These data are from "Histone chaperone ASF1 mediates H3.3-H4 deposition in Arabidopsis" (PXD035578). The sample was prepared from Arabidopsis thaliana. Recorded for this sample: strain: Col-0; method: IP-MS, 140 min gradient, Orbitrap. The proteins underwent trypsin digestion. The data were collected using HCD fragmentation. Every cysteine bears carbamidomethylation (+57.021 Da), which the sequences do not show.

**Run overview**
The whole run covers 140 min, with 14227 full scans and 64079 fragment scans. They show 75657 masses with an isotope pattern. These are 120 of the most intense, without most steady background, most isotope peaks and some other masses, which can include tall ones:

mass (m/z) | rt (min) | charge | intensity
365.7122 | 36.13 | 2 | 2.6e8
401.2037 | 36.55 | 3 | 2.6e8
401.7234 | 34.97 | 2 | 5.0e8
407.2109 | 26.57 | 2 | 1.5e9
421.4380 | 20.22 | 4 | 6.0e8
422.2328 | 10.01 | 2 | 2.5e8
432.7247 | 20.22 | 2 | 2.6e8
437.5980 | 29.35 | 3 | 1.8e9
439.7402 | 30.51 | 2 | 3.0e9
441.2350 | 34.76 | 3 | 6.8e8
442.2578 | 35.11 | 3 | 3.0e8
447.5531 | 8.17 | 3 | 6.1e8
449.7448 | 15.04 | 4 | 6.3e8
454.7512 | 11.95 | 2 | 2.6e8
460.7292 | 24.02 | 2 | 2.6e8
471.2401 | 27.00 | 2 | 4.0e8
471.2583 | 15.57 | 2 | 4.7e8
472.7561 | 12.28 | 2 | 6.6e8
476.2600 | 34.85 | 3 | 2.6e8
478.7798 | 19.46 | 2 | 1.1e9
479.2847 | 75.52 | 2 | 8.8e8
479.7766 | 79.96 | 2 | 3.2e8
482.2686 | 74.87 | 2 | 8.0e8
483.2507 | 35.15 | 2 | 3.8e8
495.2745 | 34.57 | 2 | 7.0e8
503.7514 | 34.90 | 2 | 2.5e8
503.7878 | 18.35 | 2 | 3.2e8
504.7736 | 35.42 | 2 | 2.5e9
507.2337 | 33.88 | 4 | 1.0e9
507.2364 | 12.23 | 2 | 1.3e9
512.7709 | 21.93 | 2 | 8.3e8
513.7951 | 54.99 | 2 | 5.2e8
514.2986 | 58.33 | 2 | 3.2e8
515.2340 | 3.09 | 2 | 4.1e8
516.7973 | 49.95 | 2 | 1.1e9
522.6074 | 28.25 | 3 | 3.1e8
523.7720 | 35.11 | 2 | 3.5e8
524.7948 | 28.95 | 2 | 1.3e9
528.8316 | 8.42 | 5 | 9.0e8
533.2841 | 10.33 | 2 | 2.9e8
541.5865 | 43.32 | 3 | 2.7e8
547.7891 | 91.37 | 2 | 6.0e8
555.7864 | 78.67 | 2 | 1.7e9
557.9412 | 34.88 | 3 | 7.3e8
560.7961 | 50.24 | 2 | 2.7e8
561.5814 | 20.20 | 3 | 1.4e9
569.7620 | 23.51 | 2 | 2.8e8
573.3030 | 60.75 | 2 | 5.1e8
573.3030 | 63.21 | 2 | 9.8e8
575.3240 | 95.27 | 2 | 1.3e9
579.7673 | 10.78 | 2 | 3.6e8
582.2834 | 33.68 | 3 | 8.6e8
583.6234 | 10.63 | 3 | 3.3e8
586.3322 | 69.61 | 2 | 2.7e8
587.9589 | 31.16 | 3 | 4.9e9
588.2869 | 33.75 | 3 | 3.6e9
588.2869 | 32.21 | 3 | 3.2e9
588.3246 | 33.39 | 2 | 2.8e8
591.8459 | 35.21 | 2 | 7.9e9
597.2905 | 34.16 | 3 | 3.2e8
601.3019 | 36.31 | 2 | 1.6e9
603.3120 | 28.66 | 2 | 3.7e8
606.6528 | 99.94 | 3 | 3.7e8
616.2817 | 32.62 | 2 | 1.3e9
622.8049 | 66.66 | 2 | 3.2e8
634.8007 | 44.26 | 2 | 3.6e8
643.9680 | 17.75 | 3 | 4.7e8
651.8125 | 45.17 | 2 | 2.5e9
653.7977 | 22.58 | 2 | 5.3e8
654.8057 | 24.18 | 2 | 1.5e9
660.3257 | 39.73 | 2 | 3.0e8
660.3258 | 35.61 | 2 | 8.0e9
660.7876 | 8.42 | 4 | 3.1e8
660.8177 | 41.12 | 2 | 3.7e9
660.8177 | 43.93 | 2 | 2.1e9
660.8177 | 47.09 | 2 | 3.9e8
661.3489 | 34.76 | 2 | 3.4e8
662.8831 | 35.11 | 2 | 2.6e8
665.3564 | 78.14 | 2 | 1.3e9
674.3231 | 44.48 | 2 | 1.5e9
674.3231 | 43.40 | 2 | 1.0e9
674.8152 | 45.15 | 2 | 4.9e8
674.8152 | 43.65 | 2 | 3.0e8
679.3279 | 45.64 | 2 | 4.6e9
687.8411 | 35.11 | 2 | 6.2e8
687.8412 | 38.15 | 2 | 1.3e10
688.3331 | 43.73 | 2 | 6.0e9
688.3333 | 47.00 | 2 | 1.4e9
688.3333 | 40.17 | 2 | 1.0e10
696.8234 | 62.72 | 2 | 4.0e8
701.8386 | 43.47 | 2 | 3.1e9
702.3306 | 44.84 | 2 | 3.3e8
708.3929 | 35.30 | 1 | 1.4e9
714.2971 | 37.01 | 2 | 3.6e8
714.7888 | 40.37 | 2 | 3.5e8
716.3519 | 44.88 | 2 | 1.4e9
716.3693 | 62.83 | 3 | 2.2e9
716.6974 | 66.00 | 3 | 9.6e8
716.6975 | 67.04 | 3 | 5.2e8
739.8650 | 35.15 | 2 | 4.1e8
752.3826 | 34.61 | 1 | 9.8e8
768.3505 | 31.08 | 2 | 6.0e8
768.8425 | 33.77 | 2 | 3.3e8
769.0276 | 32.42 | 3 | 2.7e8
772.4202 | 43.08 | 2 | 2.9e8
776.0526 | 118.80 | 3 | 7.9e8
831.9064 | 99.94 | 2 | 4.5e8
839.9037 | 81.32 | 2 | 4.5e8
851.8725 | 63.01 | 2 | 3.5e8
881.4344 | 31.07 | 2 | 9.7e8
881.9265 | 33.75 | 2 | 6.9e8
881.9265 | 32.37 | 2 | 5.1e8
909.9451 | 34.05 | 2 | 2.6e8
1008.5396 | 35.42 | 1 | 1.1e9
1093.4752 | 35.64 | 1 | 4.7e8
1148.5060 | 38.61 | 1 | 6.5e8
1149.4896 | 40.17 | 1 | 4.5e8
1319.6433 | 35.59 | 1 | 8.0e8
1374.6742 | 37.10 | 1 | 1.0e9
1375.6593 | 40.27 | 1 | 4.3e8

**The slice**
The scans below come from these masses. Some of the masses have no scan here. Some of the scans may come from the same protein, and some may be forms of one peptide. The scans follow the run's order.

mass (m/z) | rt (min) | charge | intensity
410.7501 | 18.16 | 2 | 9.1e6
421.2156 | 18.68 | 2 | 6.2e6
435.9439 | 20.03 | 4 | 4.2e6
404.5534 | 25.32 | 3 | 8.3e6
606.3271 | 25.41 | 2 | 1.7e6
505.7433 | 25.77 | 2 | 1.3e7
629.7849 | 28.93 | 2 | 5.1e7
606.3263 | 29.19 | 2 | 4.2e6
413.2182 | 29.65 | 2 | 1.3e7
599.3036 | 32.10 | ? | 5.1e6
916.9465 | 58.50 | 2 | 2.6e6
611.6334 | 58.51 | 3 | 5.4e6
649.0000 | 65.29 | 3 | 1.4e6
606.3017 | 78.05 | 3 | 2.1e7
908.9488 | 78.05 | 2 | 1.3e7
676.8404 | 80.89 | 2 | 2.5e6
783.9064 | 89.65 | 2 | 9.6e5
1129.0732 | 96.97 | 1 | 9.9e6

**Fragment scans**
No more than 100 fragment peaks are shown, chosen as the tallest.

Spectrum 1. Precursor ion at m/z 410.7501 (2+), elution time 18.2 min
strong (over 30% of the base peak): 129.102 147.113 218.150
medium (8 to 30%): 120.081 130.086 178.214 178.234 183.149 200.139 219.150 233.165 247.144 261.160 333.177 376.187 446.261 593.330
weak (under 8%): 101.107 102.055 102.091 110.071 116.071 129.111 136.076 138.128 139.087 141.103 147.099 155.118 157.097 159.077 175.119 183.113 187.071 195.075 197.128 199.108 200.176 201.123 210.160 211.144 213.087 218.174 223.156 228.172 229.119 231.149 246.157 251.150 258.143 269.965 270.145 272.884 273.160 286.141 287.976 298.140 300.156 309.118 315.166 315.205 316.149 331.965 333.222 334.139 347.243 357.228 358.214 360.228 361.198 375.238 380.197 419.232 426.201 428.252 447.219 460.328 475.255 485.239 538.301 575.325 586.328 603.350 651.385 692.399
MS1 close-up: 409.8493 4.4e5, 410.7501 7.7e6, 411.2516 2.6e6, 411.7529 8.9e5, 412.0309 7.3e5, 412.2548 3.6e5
Peptide: KVFLDAK - very high
Identified fragments: 129.102 y1-H2O, 218.150 y2, 147.113 y1, 376.187 int(FLD), 333.177 y3, 120.081 immonium F, 130.086 y1-NH3, 219.150 int(VF-CO), 233.165 int(FL-CO), 593.330 y5, 247.144 int(VF), 261.160 int(FL), 446.261 y4, 200.139 y2-H2O, 692.399 y6, 101.107 a1, 211.144 b2-NH3, 210.160 b2-H2O, 201.123 y2-NH3, 315.166 y3-H2O, 229.119 int(LD), 200.176 a2, 300.156 int(LDA), 475.255 int(VFLD), 358.214 b3-NH3, 357.228 b3-H2O, 375.238 b3, 228.172 b2, 575.325 y5-H2O, 603.350 b5, 347.243 a3, 159.077 int(DA-CO), 428.252 y4-H2O, 187.071 int(DA), 316.149 y3-NH3, 586.328 b5-NH3, 360.228 int(VFL)

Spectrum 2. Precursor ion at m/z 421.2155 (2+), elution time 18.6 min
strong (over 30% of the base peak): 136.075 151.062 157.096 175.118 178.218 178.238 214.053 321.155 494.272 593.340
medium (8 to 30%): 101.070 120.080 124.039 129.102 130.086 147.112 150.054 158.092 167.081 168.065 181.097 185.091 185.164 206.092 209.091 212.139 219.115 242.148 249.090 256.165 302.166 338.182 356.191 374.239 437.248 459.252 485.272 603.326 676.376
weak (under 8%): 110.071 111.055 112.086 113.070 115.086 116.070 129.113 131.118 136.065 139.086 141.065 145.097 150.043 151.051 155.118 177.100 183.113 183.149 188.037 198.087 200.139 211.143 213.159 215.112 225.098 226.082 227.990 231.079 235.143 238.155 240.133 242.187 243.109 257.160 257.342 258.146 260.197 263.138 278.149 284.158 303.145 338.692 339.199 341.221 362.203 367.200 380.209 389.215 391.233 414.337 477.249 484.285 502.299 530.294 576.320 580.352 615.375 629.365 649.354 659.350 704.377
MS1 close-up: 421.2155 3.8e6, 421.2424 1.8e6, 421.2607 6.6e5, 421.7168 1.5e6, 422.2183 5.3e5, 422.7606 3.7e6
Peptide: TM[Oxidation]VGVYR - very high
Identified fragments: 494.272 y4, 593.340 y5, 175.118 y1, 321.155 y2-NH3, 136.075 immonium Y, 249.090 b2, 185.091 b2-CH4SO, 338.182 y2, 676.376 y6-CH4SO, 158.092 y1-NH3, 256.165 int(VGV), 437.248 y3, 231.079 b2-H2O, 477.249 y4-NH3, 112.086 immonium R-NH3, 389.215 prec-CH4SO++, 284.158 b3-CH4SO, 129.113 immonium R

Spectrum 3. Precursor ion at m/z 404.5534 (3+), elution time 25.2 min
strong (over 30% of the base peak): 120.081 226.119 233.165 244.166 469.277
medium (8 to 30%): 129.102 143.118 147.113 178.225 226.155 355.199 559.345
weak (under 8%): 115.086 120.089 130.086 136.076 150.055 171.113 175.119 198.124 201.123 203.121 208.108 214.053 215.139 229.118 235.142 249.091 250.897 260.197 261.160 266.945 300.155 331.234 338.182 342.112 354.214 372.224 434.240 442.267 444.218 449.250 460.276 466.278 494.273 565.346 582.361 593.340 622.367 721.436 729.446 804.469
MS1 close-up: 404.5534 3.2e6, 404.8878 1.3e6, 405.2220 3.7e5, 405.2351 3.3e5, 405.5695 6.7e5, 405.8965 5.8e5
Peptide: LETM[Oxidation]VGVYRK - high
Identified fragments: 147.113 y1, 129.102 y1-H2O, 622.367 y5, 721.436 y6, 130.086 y1-NH3, 215.139 a2, 466.278 y3, 136.076 immonium Y, 565.346 y4, 449.250 y3-NH3, 804.469 y7-CH4SO

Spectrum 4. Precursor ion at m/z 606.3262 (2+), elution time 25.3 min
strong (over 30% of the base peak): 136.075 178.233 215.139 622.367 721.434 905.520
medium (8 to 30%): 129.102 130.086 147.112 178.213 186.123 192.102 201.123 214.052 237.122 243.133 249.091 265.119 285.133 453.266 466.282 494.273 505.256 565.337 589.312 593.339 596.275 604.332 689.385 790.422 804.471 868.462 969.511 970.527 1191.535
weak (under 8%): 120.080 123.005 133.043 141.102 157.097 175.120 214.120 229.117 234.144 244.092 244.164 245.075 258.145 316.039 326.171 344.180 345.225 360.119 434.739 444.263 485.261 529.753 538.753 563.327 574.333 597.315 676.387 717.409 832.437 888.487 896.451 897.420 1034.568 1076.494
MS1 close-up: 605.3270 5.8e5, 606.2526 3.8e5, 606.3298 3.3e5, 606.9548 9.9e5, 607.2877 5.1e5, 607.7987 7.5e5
Same neutral mass as scan 3, at another charge and at about the same time. Shared peaks include that scan's y1, y3, y4, y5 and y6.
Peptide: LETM[Oxidation]VGVYRK - very high
Identified fragments: 622.367 y5, 721.434 y6, 215.139 a2, 136.075 immonium Y, 905.520 y8-CH4SO, 129.102 y1-H2O, 147.112 y1, 243.133 b2, 804.471 y7-CH4SO, 969.511 y8, 130.086 y1-NH3, 453.266 y8-CH4SO++, 868.462 y7, 466.282 y3, 565.337 y4, 485.261 y8++, 597.315 prec-H2O++, 344.180 b3, 434.739 y7++, 326.171 b3-H2O

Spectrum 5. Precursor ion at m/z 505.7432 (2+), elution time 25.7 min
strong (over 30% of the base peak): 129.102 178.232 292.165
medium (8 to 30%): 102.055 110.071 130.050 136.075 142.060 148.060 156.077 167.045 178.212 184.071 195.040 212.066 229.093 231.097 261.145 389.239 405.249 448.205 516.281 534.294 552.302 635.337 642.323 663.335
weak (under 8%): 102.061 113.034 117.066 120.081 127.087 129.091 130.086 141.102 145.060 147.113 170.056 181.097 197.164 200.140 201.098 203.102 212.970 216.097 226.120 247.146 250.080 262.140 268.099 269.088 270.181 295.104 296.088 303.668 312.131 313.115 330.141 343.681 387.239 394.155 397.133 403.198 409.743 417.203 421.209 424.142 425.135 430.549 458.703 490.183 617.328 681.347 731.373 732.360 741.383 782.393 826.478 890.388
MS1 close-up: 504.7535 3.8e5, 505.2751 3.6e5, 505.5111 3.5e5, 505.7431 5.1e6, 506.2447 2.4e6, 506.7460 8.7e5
Peptide: NNTEYKLE - very high
Identified fragments: 148.060 y1, 212.066 b2-NH3, 389.239 y3, 229.093 b2, 552.302 y4, 136.075 immonium Y, 261.145 y2, 405.249 int(YKL), 130.050 y1-H2O, 102.055 immonium E, 534.294 y4-H2O, 663.335 y5-H2O, 201.098 a2, 313.115 b3-NH3, 681.347 y5, 330.141 b3, 312.131 b3-H2O, 403.198 int(EYK-H2O), 782.393 y6, 421.209 int(EYK)

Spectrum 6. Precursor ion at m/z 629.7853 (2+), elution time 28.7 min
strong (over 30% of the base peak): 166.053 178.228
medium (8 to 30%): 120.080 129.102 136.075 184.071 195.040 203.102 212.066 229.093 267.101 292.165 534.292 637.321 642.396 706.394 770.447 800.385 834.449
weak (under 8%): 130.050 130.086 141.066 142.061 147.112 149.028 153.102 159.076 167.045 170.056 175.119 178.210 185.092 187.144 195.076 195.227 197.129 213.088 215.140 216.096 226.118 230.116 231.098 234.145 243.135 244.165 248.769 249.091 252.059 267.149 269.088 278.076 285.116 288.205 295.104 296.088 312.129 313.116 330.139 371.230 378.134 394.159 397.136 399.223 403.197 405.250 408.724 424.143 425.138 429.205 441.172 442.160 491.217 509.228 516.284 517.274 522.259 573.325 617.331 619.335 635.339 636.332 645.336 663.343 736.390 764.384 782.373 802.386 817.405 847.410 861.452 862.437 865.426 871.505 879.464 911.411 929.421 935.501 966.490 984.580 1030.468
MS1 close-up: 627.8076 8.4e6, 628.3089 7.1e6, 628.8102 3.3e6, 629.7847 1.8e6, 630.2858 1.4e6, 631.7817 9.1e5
Compared with scan 5, the neutral mass is about 248.08 Da heavier. The peaks in common include scan 5's b2 and b3. Moved by the same mass: that scan's y2 to 509.228 (y4 here), y3 to 637.321 (y5 here), y4 to 800.385 (y6 here), y5 to 929.421 (y7 here), y6 to 1030.468 (y8 here).
Peptide: NNTEYKLETM[Oxidation] - very high
Identified fragments: 166.053 y1, 267.101 y2, 229.093 b2, 212.066 b2-NH3, 800.385 y6, 637.321 y5, 136.075 immonium Y, 203.102 y2-CH4SO, 534.292 int(EYKL), 929.421 y7, 573.325 y5-CH4SO, 378.134 y3-H2O, 312.129 b3-H2O, 313.116 b3-NH3, 1030.468 y8, 249.091 y2-H2O, 330.139 b3, 736.390 y6-CH4SO, 911.411 y7-H2O, 394.159 int(TEY), 371.230 int(KLE), 491.217 y4-H2O, 405.250 int(YKL), 442.160 b4-NH3, 509.228 y4, 441.172 b4-H2O, 782.373 y6-H2O, 522.259 int(TEYK), 865.426 y7-CH4SO

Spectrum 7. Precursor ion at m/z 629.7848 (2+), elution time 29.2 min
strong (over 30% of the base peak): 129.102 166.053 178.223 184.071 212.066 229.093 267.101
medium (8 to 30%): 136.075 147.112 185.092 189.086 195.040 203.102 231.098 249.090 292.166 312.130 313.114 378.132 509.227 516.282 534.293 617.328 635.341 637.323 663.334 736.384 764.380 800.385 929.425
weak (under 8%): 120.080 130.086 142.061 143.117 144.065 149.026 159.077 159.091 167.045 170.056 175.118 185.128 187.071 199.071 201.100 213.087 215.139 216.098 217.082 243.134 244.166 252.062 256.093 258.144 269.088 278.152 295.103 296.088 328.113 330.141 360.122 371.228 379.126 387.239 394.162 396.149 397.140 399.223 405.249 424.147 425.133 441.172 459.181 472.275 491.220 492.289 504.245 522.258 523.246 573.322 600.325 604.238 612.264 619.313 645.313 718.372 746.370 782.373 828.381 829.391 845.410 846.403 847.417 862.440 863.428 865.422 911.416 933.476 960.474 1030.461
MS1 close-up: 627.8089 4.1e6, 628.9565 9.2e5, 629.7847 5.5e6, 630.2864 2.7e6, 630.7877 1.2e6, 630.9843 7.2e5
The same precursor as scan 6 and at about the same time. Shared peaks include that scan's b2, b3, y1, y2, y4, y5, y6 and y7.
Peptide: NNTEYKLETM[Oxidation] - very high
Identified fragments: 166.053 y1, 267.101 y2, 212.066 b2-NH3, 229.093 b2, 800.385 y6, 637.323 y5, 534.293 int(EYKL), 203.102 y2-CH4SO, 136.075 immonium Y, 313.114 b3-NH3, 249.090 y2-H2O, 736.384 y6-CH4SO, 312.130 b3-H2O, 378.132 y3-H2O, 929.425 y7, 509.227 y4, 911.416 y7-H2O, 782.373 y6-H2O, 863.428 b7, 330.141 b3, 491.220 y4-H2O, 405.249 int(YKL), 846.403 b7-NH3, 573.322 y5-CH4SO, 522.258 int(TEYK), 371.228 int(KLE), 441.172 b4-H2O, 394.162 int(TEY), 619.313 y5-H2O, 201.100 a2, 845.410 b7-H2O, 604.238 b5-H2O, 472.275 int(KLET), 459.181 b4

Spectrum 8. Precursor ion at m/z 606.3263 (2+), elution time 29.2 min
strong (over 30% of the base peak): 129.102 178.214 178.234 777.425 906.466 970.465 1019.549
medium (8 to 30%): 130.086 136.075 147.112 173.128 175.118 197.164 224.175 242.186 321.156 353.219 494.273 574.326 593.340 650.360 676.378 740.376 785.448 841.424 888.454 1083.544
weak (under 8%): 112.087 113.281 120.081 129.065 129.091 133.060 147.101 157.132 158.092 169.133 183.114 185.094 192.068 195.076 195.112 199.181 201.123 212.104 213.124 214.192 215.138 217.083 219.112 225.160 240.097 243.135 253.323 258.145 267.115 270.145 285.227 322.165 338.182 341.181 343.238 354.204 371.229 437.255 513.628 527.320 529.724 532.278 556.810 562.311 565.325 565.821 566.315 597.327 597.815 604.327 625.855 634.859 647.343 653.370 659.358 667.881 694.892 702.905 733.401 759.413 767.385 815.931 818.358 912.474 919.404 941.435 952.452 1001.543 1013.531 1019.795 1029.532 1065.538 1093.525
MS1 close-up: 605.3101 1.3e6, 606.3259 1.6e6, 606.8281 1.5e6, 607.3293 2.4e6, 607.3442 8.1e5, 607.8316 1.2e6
Against scan 2, this peptide measures about 370.22 Da heavier. The peaks in common include that scan's y1, y2, y3, y4 and y5.
Peptide: KLETM[Oxidation]VGVYR - very high
Identified fragments: 906.466 y8-CH4SO, 1019.549 y9-CH4SO, 777.425 y7-CH4SO, 970.465 y8, 593.340 y5, 494.273 y4, 676.378 y6-CH4SO, 1083.544 y9, 175.118 y1, 574.326 prec-CH4SO++, 841.424 y7, 136.075 immonium Y, 353.219 b3-H2O, 224.175 b2-H2O, 242.186 b2, 321.156 y2-NH3, 740.376 y6, 371.229 b3, 952.452 y8-H2O, 338.182 y2, 214.192 a2, 225.160 b2-NH3, 597.815 prec-NH3++, 597.327 prec-H2O++, 343.238 a3, 437.255 y3, 1065.538 y9-H2O, 158.092 y1-NH3, 112.087 immonium R-NH3, 354.204 b3-NH3

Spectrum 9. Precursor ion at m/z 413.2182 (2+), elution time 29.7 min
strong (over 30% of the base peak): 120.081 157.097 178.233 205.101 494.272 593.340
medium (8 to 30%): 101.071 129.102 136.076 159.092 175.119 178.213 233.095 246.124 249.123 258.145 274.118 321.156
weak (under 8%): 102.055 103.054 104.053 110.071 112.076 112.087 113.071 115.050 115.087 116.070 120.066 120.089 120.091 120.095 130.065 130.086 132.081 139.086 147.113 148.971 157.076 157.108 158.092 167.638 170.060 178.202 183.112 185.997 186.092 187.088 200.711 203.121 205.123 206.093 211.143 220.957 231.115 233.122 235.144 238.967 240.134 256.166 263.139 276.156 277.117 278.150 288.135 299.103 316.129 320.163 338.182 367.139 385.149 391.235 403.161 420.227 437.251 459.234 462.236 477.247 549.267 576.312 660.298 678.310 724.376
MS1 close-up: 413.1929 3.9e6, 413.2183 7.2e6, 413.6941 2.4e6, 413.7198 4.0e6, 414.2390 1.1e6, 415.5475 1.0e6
Relative to scan 2, this peptide measures about 15.99 Da lighter. Shared peaks include that scan's y1, y2, y3, y4 and y5. Shifted by that mass: that scan's b2 to 233.095.
Peptide: TMVGVYR - very high
Identified fragments: 593.340 y5, 205.101 a2, 494.272 y4, 321.156 y2-NH3, 175.119 y1, 136.076 immonium Y, 233.095 b2, 104.053 immonium M, 256.166 int(VGV), 338.182 y2, 158.092 y1-NH3, 576.312 y5-NH3, 477.247 y4-NH3, 724.376 y6, 437.251 y3, 112.087 immonium R-NH3, 320.163 int(GVY), 288.135 int(MVG), 420.227 y3-NH3, 157.108 y1-H2O

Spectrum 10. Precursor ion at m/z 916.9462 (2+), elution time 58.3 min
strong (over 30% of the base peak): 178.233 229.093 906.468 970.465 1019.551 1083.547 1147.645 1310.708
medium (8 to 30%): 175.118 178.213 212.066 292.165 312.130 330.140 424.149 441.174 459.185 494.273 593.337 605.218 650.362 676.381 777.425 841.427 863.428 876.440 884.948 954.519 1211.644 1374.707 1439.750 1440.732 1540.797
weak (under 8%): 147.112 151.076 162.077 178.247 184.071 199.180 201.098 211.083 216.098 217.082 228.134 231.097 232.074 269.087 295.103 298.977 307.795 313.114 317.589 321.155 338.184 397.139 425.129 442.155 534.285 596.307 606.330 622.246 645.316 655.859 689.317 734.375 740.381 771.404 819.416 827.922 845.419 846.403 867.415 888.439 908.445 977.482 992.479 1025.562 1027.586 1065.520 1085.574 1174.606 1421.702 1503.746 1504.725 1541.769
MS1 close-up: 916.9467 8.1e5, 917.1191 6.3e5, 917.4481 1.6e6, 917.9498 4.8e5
Relative to scan 6, this peptide measures about 574.32 Da heavier. Shared peaks include that scan's b2 and b3. Shifted by that mass: that scan's y1 to 740.381 (y6 here), y2 to 841.427 (y7 here), y4 to 1083.547 (y9 here), y5 to 1211.644 (y10 here), y6 to 1374.707 (y11 here).
Peptide: NNTEYKLETM[Oxidation]VGVYR - very high
Identified fragments: 1019.551 y9-CH4SO, 906.468 y8-CH4SO, 1310.708 y11-CH4SO, 1083.547 y9, 1147.645 y10-CH4SO, 229.093 b2, 970.465 y8, 777.425 y7-CH4SO, 884.948 prec-CH4SO++, 1439.750 y12-CH4SO, 441.174 b4-H2O, 312.130 b3-H2O, 1211.644 y10, 841.427 y7, 459.185 b4, 494.273 y4, 1374.707 y11, 212.066 b2-NH3, 1540.797 y13-CH4SO, 863.428 b7, 330.140 b3, 676.381 y6-CH4SO, 175.118 y1, 593.337 y5, 605.218 b5-NH3, 846.403 b7-NH3, 606.330 y10++, 313.114 b3-NH3, 908.445 prec-NH3++, 1503.746 y12, 845.419 b7-H2O, 338.184 y2, 442.155 b4-NH3, 992.479 b8, 1065.520 y9-H2O, 740.381 y6, 622.246 b5, 321.155 y2-NH3, 201.098 a2, 211.083 b2-H2O

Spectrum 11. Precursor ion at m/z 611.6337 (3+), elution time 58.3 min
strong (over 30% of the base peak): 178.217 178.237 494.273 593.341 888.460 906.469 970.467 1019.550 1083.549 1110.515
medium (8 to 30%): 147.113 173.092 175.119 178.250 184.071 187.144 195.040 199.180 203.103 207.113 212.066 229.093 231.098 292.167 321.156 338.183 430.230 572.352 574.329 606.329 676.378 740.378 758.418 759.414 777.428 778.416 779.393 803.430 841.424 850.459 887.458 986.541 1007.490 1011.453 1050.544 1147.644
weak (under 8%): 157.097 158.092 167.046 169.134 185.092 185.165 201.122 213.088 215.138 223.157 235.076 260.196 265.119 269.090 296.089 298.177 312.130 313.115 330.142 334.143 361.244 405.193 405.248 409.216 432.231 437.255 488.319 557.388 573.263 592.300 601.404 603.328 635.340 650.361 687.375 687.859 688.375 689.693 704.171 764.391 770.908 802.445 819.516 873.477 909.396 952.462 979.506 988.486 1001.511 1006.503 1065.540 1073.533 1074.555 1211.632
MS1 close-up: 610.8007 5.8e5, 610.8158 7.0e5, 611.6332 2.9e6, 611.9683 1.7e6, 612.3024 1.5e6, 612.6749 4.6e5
Same neutral mass as scan 10, at another charge and at about the same time. The peaks in common include scan 10's y2, y4, y5, y6, y7, y8, y9 and y10++.
Peptide: NNTEYKLETM[Oxidation]VGVYR - very high
Identified fragments: 494.273 y4, 593.341 y5, 1019.550 y9-CH4SO, 906.469 y8-CH4SO, 1083.549 y9, 970.467 y8, 777.428 y7-CH4SO, 175.119 y1, 229.093 b2, 212.066 b2-NH3, 676.378 y6-CH4SO, 841.424 y7, 574.329 y10-CH4SO++, 1147.644 y10-CH4SO, 338.183 y2, 740.378 y6, 606.329 y10++, 321.156 y2-NH3, 687.859 y11++, 437.255 y3, 1065.540 y9-H2O, 158.092 y1-NH3, 330.142 b3, 405.248 int(YKL), 312.130 b3-H2O, 952.462 y8-H2O, 313.115 b3-NH3

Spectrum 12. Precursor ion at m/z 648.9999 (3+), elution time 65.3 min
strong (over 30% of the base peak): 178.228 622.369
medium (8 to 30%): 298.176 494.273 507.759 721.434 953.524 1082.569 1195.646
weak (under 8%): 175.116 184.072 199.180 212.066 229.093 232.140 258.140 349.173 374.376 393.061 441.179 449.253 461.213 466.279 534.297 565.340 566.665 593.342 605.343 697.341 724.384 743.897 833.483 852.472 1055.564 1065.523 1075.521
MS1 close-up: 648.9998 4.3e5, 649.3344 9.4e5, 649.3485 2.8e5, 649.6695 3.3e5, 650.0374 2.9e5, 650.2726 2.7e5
Relative to scan 5, the neutral mass is about 934.51 Da heavier. Recurring here: that scan's b2. Shifted by that mass: that scan's y1 to 1082.569 (y9 here), y2 to 1195.646 (y10 here).
Peptide: NNTEYKLETMVGVYRK - very high
Identified fragments: 622.369 y5, 721.434 y6, 953.524 y8, 1195.646 y10, 1082.569 y9, 852.472 y7, 466.279 y3, 212.066 b2-NH3, 565.340 y4, 449.253 y3-NH3, 229.093 b2, 1075.521 b9-H2O, 605.343 y5-NH3, 743.897 y12++, 1065.523 y9-NH3, 441.179 b4-H2O

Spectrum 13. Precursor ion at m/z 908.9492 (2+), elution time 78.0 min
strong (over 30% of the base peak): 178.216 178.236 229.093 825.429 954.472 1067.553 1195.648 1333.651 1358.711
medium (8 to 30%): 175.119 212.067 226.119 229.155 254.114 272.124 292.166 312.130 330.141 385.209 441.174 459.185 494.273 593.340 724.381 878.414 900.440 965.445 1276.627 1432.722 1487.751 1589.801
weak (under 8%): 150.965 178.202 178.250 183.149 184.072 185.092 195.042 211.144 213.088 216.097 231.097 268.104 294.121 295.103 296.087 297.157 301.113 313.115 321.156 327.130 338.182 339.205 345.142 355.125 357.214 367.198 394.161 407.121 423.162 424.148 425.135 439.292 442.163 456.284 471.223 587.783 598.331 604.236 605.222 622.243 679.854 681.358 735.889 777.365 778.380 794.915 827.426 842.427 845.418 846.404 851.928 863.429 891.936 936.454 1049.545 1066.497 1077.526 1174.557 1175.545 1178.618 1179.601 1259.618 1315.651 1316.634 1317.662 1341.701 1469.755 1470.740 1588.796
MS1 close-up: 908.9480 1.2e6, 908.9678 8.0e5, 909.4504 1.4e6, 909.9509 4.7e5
Against scan 10, this peptide measures about 15.99 Da lighter. Shared peaks include scan 10's b3, b4, b5, b7, y1, y2, y4 and y5. Moved by the same mass: scan 10's y6 to 724.381, y7 to 825.429, y8 to 954.472, y9 to 1067.553, y10 to 1195.648.
Peptide: NNTEYKLETMVGVYR - very high
Identified fragments: 1067.553 y9, 954.472 y8, 1195.648 y10, 1358.711 y11, 825.429 y7, 229.093 b2, 312.130 b3-H2O, 1487.751 y12, 724.381 y6, 441.174 b4-H2O, 212.067 b2-NH3, 494.273 y4, 175.119 y1, 292.166 int(YK), 459.185 b4, 330.141 b3, 593.340 y5, 1589.801 y13 isotope, 900.440 prec-NH3++, 1588.796 y13, 321.156 y2-NH3, 231.097 int(TE), 313.115 b3-NH3, 1049.545 y9-H2O, 338.182 y2, 598.331 y10++, 936.454 y8-H2O, 442.163 b4-NH3, 863.429 b7, 216.097 int(NT), 845.418 b7-H2O, 394.161 int(TEY), 605.222 b5-NH3, 679.854 y11++, 604.236 b5-H2O, 327.130 int(NTE-H2O), 213.088 int(TE-H2O), 1470.740 y12-NH3, 622.243 b5, 794.915 y13++, 1178.618 y10-NH3, 345.142 int(NTE), 846.404 b7-NH3, 1469.755 y12-H2O, 1341.701 y11-NH3, 851.928 y14++

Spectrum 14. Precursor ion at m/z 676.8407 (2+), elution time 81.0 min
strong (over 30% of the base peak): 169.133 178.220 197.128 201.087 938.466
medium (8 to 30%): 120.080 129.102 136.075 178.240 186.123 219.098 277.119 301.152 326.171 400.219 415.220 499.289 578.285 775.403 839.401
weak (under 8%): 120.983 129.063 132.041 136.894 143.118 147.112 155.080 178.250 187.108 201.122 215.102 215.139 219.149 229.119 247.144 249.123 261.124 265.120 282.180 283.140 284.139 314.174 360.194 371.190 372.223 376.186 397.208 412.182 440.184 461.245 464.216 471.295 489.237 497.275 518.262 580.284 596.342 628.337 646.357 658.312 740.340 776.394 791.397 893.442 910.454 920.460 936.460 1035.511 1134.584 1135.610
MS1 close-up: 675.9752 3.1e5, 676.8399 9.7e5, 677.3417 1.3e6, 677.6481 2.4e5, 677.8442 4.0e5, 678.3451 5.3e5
Peptide: GKDVVFEYPVEA - very high
Identified fragments: 201.087 y2-H2O, 938.466 b8, 169.133 int(PV-CO), 197.128 int(PV), 136.075 immonium Y, 415.220 y4, 326.171 int(PVE), 775.403 b7, 120.080 immonium F, 400.219 b4, 277.119 int(FE), 219.098 y2, 499.289 b5, 186.123 b2, 301.152 b3, 578.285 y5, 314.174 int(DVV), 920.460 b8-H2O, 247.144 int(VF), 215.102 int(DV), 187.108 int(DV-CO), 489.237 int(EYPV), 360.194 int(YPV), 229.119 int(VE), 397.208 y4-H2O, 1035.511 b9, 646.357 b6, 471.295 a5, 261.124 int(YP), 249.123 int(FE-CO), 372.223 a4, 440.184 int(FEY), 376.186 int(VFE), 1134.584 b10, 219.149 int(VF-CO), 283.140 b3-H2O, 518.262 b9++

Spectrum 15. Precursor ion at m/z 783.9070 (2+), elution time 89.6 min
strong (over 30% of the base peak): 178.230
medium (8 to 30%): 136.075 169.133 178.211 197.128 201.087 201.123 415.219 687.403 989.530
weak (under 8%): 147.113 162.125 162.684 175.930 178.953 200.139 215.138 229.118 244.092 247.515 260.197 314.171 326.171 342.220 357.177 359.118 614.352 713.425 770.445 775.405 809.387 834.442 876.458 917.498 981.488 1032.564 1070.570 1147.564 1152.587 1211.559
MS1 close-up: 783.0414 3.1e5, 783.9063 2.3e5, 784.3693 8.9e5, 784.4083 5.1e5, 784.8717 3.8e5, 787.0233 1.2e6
Against scan 14, this peptide measures about 214.13 Da heavier. Shared peaks include that scan's y4. Shifted by that mass: scan 14's b4 to 614.352 (b6 here), b5 to 713.425 (b7 here), b7 to 989.530 (b9 here), b8 to 1152.587 (b10 here).
Peptide: LTGKDVVFEYPVEA - high
Identified fragments: 201.087 y2-H2O, 197.128 b2-H2O, 989.530 b9, 136.075 immonium Y, 415.219 y4, 326.171 int(PVE), 614.352 b6, 1152.587 b10, 775.405 prec-NH3++, 713.425 b7, 314.171 int(DVV), 215.138 b2
Probably mixed in: DLQDDFM[Oxidation]GGAEIIK, 2+, precursor 784.37. Ions: 147.113 y1, 229.118 b2, 260.197 y2, 357.177 b3, 687.403 y7, 834.442 y8, 1211.559 y11

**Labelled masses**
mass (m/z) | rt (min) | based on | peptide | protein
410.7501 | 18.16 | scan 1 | KVFLDAK | RPS7C
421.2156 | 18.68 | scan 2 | TM[Oxidation]VGVYR | RPS7C (or a close relative)
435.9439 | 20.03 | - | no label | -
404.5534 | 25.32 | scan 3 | LETM[Oxidation]VGVYRK | RPS7C (or a close relative)
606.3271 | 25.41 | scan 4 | LETM[Oxidation]VGVYRK | RPS7C (or a close relative)
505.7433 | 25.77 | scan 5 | NNTEYKLE | RPS7C
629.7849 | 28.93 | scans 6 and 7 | NNTEYKLETM[Oxidation] | RPS7C
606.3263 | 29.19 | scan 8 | KLETM[Oxidation]VGVYR | RPS7C (or a close relative)
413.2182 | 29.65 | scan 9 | TMVGVYR | RPS7C (or a close relative)
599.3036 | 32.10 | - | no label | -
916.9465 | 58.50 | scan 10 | NNTEYKLETM[Oxidation]VGVYR | RPS7C
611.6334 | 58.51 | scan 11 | NNTEYKLETM[Oxidation]VGVYR | RPS7C
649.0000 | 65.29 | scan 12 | NNTEYKLETMVGVYRK | RPS7C
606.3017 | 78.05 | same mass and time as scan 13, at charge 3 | NNTEYKLETMVGVYR | RPS7C
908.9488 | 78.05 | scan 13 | NNTEYKLETMVGVYR | RPS7C
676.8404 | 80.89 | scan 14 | GKDVVFEYPVEA | RPS7C
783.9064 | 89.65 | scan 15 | LTGKDVVFEYPVEA | RPS7C
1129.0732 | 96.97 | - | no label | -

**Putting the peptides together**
- Scans 1, 2, 3, 4, 5, 6, 7, 8, 9, 10, 11, 12, 13, 14 and 15: 10 peptides of Small ribosomal subunit protein eS7x (RPS7C, Q8LD03). These scans cover residues 152-158 and 161-190 of its 190 residues. 3 of the peptides could also come from a close relative.